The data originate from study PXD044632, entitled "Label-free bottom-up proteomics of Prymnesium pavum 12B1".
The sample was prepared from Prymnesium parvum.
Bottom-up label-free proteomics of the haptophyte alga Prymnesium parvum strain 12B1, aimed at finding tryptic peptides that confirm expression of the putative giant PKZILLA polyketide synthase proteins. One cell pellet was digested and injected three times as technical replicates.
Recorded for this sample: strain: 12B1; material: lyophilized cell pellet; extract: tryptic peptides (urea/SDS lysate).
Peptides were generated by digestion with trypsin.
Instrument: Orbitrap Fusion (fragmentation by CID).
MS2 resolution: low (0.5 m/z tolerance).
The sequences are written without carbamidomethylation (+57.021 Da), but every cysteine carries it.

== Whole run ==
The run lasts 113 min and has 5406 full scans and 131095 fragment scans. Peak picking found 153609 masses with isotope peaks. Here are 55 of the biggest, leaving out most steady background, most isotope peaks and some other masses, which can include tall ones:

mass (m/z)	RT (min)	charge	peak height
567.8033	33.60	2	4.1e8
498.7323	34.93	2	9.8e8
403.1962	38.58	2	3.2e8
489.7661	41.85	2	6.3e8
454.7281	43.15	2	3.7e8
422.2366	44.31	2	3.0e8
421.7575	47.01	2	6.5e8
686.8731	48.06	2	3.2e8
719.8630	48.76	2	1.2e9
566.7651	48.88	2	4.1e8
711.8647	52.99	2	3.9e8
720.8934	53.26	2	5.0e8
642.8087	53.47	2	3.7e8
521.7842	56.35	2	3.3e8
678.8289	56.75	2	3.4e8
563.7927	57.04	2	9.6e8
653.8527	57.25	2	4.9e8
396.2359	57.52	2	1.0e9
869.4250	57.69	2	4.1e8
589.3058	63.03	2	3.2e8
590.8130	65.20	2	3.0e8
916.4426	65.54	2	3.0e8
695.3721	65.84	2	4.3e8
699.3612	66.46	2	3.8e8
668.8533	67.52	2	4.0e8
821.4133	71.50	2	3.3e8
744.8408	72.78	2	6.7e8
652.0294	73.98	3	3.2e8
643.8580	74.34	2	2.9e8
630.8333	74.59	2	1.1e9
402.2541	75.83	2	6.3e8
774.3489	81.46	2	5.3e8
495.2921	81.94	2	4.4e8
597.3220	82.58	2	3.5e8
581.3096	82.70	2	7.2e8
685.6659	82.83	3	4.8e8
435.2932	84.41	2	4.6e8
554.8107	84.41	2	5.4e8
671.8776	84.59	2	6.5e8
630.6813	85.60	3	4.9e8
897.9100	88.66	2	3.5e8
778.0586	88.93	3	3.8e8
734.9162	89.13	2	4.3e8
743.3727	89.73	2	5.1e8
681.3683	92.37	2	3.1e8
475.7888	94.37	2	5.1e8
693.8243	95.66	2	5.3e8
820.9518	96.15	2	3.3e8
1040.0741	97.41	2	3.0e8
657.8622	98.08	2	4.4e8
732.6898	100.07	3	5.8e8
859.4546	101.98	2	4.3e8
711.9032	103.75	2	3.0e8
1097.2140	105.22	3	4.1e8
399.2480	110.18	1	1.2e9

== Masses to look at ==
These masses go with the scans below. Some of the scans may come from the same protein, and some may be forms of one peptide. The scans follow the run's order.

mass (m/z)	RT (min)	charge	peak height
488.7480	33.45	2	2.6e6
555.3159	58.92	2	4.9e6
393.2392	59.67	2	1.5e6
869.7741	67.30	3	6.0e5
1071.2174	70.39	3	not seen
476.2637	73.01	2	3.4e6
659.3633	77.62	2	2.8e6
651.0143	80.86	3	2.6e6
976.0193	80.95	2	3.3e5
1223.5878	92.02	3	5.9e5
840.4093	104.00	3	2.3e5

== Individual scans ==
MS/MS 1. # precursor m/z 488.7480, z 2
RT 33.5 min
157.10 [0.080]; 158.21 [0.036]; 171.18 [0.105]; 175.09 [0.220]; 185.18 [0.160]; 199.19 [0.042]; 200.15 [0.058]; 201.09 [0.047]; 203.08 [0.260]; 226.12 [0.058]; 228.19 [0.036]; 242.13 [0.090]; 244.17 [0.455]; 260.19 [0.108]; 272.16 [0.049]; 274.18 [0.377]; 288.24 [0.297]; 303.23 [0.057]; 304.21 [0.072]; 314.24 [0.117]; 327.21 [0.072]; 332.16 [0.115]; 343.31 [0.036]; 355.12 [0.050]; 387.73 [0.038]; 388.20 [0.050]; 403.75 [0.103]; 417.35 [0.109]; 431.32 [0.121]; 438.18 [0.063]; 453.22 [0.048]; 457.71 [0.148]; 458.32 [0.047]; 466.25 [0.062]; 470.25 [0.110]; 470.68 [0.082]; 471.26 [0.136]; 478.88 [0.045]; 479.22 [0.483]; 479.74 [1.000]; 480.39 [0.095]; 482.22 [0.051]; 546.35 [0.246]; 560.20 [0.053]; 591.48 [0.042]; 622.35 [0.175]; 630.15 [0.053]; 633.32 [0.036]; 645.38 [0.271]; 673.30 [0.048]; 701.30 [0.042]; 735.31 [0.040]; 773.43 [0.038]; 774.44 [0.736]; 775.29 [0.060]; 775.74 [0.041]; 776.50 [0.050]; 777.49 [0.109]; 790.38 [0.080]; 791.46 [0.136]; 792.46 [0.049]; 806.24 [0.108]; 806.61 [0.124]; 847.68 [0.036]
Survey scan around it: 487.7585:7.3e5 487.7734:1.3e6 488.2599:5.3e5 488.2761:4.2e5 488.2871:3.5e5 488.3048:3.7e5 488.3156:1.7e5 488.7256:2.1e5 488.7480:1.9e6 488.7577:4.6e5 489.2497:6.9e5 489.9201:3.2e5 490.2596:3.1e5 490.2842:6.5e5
Possible peptides: {"TTEVELER": "99%"}
Ion assignments: 157.10 [y1-H2O], 175.09 [a2 or y1], 185.18 [b2-H2O], 203.08 [b2], 314.24 [b3-H2O or y5-H2O^2], 332.16 [b3], 387.73 [y6^2], 417.35 [y3], 431.32 [b4], 479.74 [prec-H2O^2], 546.35 [y4], 560.20 [b5], 645.38 [y5], 673.30 [b6], 774.44 [y6], 775.29 [y6+i]

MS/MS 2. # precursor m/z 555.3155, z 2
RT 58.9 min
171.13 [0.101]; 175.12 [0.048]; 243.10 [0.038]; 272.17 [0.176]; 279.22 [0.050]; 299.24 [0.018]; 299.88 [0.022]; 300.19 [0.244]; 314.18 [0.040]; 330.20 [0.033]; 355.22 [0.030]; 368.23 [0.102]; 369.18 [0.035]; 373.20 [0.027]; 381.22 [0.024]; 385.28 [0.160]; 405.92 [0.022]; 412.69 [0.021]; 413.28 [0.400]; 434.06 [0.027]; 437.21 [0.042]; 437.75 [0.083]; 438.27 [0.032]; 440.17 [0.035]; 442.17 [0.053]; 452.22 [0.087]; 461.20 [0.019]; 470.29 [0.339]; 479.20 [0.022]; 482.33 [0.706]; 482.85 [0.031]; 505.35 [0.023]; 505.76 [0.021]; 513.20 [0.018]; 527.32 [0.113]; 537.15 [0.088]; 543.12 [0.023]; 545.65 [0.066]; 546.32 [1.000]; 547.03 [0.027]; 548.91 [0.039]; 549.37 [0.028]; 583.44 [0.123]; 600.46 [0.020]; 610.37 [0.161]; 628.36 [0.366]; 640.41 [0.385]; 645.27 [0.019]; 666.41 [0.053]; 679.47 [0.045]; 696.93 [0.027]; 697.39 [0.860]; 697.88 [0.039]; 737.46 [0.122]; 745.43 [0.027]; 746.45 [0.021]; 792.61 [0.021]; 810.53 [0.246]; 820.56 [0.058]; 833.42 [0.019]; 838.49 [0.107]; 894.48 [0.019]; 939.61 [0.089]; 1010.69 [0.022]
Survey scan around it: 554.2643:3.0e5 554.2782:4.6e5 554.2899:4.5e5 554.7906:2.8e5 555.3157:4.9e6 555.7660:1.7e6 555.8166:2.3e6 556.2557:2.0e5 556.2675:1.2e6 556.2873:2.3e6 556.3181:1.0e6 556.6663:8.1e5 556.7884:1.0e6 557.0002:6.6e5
Possible peptides: {"VAELGGTPLPR": "99%"}
Ion assignments: 171.13 [b2], 175.12 [y1], 272.17 [y2 or a3], 300.19 [b3], 368.23 [y3-NH3], 369.18 [y3-NH3+i], 385.28 [y3], 405.92 [y8^2], 413.28 [b4], 452.22 [b5-H2O], 470.29 [b5], 482.33 [y4], 505.76 [y10^2], 527.32 [b6], 546.32 [prec-H2O^2], 583.44 [y5], 610.37 [b7-H2O], 628.36 [b7], 640.41 [y6], 679.47 [y7-H2O], 697.39 [y7], 810.53 [y8], 820.56 [b9-H2O], 838.49 [b9], 939.61 [y9], 1010.69 [y10]

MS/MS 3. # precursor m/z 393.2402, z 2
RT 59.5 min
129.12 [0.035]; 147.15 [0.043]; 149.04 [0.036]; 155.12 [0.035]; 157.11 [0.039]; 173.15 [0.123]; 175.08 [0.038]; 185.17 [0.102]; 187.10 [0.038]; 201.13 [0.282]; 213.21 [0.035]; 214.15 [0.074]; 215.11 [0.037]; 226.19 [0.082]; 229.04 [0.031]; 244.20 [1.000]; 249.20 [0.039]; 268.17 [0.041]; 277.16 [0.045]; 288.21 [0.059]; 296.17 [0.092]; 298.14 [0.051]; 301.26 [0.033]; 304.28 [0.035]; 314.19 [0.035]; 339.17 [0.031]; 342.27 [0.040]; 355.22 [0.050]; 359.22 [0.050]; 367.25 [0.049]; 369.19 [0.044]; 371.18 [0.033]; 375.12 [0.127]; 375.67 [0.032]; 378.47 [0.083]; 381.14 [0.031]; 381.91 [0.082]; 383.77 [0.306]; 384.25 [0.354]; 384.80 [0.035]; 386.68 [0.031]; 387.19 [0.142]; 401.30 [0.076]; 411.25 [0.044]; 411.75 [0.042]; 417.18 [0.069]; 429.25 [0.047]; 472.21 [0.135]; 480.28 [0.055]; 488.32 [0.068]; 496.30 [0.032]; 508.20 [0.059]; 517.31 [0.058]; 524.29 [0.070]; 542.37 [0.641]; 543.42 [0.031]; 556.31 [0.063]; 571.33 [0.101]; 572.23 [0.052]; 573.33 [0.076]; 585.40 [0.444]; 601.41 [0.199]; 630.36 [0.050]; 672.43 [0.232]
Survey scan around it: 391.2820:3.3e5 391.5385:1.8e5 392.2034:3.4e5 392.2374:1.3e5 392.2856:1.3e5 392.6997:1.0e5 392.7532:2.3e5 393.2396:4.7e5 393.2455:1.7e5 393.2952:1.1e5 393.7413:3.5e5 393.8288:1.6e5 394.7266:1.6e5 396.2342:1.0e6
Possible peptides: {"ISLLDPK": "75%", "LSLLDPK": "20%"}
The I/L forms fit the peaks equally well.
Ion assignments under the best match: 129.12 [y1-H2O], 147.15 [y1], 173.15 [a2], 201.13 [b2], 226.19 [y2-H2O], 244.20 [y2], 296.17 [b3-H2O], 314.19 [b3], 359.22 [y3], 384.25 [prec-H2O^2], 472.21 [y4], 524.29 [b5-H2O], 542.37 [b5], 543.42 [b5+i], 585.40 [y5], 672.43 [y6]

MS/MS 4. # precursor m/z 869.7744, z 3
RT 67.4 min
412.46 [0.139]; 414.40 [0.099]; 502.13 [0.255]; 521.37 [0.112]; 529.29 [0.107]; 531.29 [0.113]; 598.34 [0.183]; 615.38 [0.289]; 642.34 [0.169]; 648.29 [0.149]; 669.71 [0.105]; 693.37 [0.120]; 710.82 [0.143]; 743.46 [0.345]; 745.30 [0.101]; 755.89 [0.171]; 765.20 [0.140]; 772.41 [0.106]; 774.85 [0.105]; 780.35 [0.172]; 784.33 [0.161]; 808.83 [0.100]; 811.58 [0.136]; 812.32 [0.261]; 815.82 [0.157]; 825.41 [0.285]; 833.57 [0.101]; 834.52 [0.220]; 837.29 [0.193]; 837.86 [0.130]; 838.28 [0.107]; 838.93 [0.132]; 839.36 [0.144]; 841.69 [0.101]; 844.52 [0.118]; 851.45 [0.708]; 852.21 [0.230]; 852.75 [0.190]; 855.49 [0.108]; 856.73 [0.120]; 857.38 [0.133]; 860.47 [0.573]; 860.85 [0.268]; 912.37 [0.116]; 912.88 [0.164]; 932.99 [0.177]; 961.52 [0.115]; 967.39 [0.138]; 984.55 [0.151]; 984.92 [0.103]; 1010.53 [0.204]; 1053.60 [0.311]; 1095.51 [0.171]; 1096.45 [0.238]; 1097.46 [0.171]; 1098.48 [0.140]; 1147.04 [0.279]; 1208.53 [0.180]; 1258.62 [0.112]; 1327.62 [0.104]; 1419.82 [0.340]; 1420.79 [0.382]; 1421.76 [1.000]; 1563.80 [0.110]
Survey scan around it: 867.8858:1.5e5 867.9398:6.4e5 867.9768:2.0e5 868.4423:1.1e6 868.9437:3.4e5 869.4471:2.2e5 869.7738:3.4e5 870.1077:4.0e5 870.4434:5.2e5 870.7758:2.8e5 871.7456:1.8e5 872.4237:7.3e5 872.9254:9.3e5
Possible peptides: unknown

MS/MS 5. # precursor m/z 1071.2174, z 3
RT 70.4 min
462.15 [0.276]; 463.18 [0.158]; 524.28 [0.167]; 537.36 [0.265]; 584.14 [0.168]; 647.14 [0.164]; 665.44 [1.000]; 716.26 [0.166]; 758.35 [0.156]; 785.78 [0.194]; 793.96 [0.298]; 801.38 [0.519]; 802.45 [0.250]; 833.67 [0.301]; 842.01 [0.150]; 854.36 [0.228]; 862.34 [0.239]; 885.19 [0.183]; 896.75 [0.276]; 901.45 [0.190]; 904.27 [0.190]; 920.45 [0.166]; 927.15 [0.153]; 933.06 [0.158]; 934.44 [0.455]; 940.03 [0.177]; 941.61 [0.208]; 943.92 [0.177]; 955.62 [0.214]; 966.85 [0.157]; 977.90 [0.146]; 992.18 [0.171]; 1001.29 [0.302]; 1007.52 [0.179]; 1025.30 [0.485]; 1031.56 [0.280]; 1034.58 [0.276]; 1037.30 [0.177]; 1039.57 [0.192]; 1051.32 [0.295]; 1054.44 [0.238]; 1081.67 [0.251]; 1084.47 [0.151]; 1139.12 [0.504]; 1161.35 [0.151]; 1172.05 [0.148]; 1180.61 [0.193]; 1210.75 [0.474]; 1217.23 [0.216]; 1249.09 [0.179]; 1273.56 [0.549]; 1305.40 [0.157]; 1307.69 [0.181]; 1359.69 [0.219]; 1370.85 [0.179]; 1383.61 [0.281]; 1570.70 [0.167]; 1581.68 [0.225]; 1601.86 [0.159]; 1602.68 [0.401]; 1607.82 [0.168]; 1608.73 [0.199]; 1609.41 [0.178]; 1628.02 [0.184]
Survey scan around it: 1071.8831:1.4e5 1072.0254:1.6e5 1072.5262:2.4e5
Possible peptides: {"TANLALQTGLARPHDADASSGTQTPAPPPGIGK with an M+1 precursor": "90%"}
Ion assignments: 665.44 [y7], 833.67 [y9], 934.44 [y10], 955.62 [a10], 992.18 [y21-H2O^2], 1001.29 [y21^2], 1054.44 [b11], 1139.12 [b23^2], 1180.61 [b24-H2O^2], 1210.75 [b12], 1273.56 [b26^2], 1307.69 [y14 or b13], 1370.85 [y28^2 or b28^2]

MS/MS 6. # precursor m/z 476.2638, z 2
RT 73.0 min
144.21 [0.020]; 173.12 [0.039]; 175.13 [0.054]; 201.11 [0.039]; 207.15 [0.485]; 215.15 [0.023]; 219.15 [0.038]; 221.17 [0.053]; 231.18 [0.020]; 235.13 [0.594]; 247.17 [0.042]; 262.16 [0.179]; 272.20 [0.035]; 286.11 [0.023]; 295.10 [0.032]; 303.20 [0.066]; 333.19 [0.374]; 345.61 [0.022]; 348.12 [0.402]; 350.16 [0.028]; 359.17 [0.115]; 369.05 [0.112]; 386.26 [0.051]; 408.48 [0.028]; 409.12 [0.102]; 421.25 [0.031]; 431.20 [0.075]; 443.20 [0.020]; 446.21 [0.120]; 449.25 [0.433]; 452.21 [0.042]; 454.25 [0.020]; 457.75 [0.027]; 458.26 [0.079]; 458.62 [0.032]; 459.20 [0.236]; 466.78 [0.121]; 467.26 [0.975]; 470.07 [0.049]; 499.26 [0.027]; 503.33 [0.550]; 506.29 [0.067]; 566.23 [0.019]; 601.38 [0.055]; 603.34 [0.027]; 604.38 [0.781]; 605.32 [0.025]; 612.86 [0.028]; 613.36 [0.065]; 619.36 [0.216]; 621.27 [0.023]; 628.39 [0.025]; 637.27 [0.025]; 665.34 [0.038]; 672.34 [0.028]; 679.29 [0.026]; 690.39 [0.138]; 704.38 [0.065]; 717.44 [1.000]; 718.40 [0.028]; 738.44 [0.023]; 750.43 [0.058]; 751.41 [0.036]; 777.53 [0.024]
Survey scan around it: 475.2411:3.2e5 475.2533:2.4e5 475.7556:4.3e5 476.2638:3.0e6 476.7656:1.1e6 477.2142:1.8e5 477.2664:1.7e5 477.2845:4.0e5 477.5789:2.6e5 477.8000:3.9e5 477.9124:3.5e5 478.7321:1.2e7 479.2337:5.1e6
Possible peptides: {"SFLTGIASR": "99%"}
Ion assignments: 175.13 [y1], 207.15 [a2], 235.13 [b2], 262.16 [y2], 333.19 [y3], 348.12 [b3], 359.17 [y7^2], 421.25 [a4], 431.20 [b4-H2O], 446.21 [y4], 449.25 [b4], 467.26 [prec-H2O^2], 503.33 [y5], 506.29 [b5], 601.38 [b6-H2O], 604.38 [y6], 605.32 [y6+i], 619.36 [b6], 672.34 [b7-H2O], 690.39 [b7], 717.44 [y7], 718.40 [y7+i], 777.53 [b8]

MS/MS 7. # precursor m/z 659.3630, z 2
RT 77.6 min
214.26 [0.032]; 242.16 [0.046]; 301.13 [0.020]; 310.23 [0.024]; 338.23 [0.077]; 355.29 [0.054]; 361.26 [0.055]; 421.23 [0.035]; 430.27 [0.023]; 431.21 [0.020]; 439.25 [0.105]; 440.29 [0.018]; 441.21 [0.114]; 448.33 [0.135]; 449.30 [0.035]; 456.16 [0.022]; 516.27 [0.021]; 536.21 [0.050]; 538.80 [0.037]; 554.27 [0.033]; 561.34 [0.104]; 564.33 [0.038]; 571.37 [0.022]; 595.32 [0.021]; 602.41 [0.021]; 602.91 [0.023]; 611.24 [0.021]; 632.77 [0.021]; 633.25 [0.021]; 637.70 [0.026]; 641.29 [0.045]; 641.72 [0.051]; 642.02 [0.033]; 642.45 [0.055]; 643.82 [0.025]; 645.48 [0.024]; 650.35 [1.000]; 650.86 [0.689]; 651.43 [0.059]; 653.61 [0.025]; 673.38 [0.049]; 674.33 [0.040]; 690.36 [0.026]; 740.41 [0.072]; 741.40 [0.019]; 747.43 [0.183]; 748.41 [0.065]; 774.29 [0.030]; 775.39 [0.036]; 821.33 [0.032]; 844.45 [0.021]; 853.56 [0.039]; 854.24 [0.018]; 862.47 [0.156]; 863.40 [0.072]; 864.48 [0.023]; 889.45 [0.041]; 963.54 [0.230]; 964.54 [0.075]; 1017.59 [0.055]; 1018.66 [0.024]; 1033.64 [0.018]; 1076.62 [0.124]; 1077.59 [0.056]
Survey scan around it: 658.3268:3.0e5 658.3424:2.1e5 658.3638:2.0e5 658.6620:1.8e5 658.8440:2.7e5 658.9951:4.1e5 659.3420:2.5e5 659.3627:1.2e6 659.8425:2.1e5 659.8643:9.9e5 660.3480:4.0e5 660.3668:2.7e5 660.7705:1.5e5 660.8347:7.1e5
Possible peptides: {"QLLTDGEISTLK": "99%"}
Ion assignments: 214.26 [a2], 338.23 [b3-NH3], 355.29 [b3], 361.26 [y3], 430.27 [y4-H2O], 439.25 [b4-NH3], 440.29 [b4-NH3+i], 448.33 [y4], 449.30 [y4+i], 538.80 [y10^2], 554.27 [b5-NH3], 561.34 [y5], 571.37 [b5], 595.32 [y11^2], 611.24 [b6-NH3], 650.35 [prec-H2O^2], 673.38 [y6-NH3], 690.36 [y6], 740.41 [b7-NH3], 741.40 [b7-NH3+i], 747.43 [y7], 748.41 [y7+i], 844.45 [y8-H2O], 862.47 [y8], 863.40 [y8+i], 963.54 [y9], 964.54 [y9+i], 1076.62 [y10], 1077.59 [y10+i]

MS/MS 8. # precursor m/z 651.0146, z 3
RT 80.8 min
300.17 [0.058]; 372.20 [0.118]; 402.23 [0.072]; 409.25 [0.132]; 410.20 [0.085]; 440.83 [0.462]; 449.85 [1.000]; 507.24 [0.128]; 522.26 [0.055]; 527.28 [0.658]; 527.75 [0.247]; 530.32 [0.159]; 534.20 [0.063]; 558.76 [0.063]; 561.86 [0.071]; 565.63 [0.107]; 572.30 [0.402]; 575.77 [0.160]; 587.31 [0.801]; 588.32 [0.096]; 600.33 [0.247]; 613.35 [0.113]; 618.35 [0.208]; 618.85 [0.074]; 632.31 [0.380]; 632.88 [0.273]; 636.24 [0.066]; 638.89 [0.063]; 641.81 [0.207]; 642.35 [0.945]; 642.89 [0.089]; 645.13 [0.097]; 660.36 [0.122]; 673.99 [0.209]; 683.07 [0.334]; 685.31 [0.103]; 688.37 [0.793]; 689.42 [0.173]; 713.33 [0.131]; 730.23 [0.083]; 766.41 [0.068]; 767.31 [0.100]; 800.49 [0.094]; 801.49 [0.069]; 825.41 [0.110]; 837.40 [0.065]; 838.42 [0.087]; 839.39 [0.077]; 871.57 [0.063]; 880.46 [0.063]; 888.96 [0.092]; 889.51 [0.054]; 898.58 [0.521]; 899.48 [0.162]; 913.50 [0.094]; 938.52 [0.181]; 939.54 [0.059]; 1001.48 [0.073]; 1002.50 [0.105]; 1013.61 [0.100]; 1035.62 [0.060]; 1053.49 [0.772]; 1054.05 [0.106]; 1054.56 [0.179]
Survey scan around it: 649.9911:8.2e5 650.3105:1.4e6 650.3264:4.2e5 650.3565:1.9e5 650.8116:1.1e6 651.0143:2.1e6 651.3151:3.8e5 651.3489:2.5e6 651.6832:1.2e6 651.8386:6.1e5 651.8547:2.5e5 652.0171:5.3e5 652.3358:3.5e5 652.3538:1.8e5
Possible peptides: {"LPGSVHYALDPLTGQQVR": "99%"}
Ion assignments: 402.23 [y3], 449.85 [y8^2], 507.24 [y9^2], 527.28 [b10^2], 530.32 [y4], 575.77 [b11^2], 587.31 [y5], 588.32 [y5+i], 613.35 [y17^3], 632.31 [b12^2], 645.13 [prec-H2O^3], 673.99 [b13-H2O^2], 683.07 [b13^2], 688.37 [y6], 689.42 [y6+i], 766.41 [b15-H2O^2], 825.41 [b8], 888.96 [b17^2], 898.58 [y8], 899.48 [y8+i], 938.52 [b9], 939.54 [b9+i], 1013.61 [y9], 1035.62 [b10-H2O], 1053.49 [b10]

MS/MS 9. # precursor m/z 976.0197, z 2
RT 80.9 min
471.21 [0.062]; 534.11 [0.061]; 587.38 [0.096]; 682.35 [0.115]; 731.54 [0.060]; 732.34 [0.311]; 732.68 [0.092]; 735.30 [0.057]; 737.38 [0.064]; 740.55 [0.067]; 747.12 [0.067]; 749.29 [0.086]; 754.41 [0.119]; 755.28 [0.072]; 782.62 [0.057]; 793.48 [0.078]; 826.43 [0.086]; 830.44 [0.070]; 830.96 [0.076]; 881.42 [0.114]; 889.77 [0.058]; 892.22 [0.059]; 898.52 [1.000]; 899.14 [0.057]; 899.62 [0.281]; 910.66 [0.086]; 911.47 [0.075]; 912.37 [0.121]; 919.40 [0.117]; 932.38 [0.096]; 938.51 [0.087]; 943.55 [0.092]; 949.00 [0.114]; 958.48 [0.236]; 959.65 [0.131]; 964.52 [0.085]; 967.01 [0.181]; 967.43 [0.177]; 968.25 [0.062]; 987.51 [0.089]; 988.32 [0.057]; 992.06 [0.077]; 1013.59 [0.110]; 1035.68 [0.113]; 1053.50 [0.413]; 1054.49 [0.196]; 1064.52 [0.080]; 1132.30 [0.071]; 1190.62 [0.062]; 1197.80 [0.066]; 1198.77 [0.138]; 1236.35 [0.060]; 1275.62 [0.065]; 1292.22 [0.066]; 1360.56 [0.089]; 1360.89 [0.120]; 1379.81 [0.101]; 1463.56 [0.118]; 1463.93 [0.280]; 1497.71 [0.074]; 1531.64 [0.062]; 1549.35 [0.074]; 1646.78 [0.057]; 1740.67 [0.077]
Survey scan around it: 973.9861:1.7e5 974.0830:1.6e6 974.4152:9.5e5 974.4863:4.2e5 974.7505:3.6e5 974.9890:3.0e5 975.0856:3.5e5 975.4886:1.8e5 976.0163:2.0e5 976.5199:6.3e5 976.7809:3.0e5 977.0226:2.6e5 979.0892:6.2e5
The same neutral mass as scan 8, at another charge and at about the same time. The peaks in common include scan 8's b9, b10, y5, y8 and y9.
Possible peptides: {"LPGSVHYALDPLTGQQVR": "99%"}
Ion assignments: 587.38 [y5], 737.38 [b7-NH3], 740.55 [y13-H2O^2], 749.29 [y13^2], 754.41 [b7], 755.28 [b7+i], 881.42 [y8-NH3], 898.52 [y8], 919.40 [y17^2], 938.51 [b9], 967.01 [prec-H2O^2], 1013.59 [y9], 1053.50 [b10], 1054.49 [b10+i], 1197.80 [y11], 1360.89 [y12], 1497.71 [y13]

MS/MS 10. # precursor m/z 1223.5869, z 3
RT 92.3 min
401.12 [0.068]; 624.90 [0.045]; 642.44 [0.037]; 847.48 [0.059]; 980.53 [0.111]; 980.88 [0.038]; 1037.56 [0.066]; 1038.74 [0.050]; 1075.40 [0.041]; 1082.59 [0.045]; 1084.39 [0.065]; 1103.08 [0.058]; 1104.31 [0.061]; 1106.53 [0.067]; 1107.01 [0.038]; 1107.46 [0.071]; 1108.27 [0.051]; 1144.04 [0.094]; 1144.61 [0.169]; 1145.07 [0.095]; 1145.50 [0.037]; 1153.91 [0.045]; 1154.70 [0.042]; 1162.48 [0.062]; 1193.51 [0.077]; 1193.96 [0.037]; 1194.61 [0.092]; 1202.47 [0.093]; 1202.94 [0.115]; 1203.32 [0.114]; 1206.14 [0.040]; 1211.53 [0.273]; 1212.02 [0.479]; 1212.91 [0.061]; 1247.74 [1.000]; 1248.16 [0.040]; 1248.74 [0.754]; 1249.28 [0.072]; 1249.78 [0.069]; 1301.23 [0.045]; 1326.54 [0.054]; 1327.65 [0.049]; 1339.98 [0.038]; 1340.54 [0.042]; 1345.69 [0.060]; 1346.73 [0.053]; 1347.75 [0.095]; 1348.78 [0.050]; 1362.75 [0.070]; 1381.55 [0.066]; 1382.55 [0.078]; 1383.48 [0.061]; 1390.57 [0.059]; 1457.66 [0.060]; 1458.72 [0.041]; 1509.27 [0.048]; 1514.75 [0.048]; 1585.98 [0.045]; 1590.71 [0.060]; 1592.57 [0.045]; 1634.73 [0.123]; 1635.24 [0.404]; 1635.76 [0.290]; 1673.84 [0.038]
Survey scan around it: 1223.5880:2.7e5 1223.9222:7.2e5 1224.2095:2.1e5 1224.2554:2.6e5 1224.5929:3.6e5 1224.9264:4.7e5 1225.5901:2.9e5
Possible peptides: {"GAQASAPHLEESAAEDATEEQEAVPLGPQLAAVPER": "90%"}
Ion assignments: 401.12 [y3], 642.44 [y6], 980.53 [y9], 1037.56 [y10], 1038.74 [y10+i], 1202.47 [b24-H2O^2], 1203.32 [b24-NH3^2], 1212.02 [b24^2], 1247.74 [y12], 1457.66 [b29^2], 1635.24 [b33^2], 1635.76 [b17]

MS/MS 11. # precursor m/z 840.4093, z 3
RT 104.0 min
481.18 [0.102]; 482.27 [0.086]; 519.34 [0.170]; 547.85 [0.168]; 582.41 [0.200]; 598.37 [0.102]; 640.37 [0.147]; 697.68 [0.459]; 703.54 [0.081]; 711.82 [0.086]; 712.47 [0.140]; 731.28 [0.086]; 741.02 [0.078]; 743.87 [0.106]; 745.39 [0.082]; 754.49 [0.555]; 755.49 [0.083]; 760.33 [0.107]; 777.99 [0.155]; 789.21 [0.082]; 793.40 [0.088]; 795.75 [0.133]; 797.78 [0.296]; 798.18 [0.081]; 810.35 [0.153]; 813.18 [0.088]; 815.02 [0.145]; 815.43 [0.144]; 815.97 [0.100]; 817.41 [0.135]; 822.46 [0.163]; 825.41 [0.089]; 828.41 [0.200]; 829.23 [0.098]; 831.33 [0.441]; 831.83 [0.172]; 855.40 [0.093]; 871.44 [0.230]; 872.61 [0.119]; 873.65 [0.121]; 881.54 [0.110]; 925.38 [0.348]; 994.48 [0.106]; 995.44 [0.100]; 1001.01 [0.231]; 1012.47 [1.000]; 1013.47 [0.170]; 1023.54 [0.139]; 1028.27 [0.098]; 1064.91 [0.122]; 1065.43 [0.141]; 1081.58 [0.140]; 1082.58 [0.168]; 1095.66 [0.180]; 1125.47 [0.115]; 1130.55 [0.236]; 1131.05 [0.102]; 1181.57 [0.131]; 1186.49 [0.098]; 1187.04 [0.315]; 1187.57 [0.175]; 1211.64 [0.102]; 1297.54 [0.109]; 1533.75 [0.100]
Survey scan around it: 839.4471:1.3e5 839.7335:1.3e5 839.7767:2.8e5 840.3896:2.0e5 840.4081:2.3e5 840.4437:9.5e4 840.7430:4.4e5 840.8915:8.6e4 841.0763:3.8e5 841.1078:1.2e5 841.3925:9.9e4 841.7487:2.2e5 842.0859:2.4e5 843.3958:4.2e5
Possible peptides: {"AVGM(+15.99)AHDVLLAAGGDISDYQQMLK": "99%"}
Ion assignments: 519.34 [y4], 547.85 [b11^2], 640.37 [b14^2], 697.68 [b15^2], 745.39 [b16-H2O^2], 754.49 [b16^2], 793.40 [y6-NH3], 797.78 [b17^2], 810.35 [y6], 855.40 [b18^2], 925.38 [y7], 994.48 [y8-H2O], 1001.01 [b20^2], 1012.47 [y8], 1013.47 [y8+i], 1023.54 [b10], 1065.43 [b21^2], 1125.47 [y9], 1130.55 [b22^2], 1187.04 [b23^2], 1297.54 [y11]

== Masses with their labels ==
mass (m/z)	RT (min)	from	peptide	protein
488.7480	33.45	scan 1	TTEVELER	SURP motif domain-containing protein (A0AB34JRE1)
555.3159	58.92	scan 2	VAELGGTPLPR	SURP motif domain-containing protein (A0AB34JRE1)
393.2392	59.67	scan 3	ISLLDPK (I or L uncertain)	SURP motif domain-containing protein (A0AB34JRE1)
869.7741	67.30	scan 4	not assigned	-
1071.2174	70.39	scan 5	TANLALQTGLARPHDADASSGTQTPAPPPGIGK with an M+1 precursor	SURP motif domain-containing protein (A0AB34JRE1)
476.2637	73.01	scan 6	SFLTGIASR	SURP motif domain-containing protein (A0AB34JRE1)
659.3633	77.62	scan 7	QLLTDGEISTLK	Uncharacterized protein (A0AB34ISZ8)
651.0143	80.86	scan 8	LPGSVHYALDPLTGQQVR	SURP motif domain-containing protein (A0AB34JRE1)
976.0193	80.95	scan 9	LPGSVHYALDPLTGQQVR	SURP motif domain-containing protein (A0AB34JRE1)
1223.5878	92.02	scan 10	GAQASAPHLEESAAEDATEEQEAVPLGPQLAAVPER	SURP motif domain-containing protein (A0AB34JRE1)
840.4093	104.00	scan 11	AVGM(+15.99)AHDVLLAAGGDISDYQQMLK	Proteasome subunit beta (A0AB34J9D7)

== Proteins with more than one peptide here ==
- Scans 1, 2, 3, 5, 6, 8, 9 and 10: 7 peptides of SURP motif domain-containing protein (AB1Y20_019295, A0AB34JRE1). These scans cover residues 82-92, 155-163, 300-335, 349-366, 376-382, 434-441 and 457-489 of its 578 residues.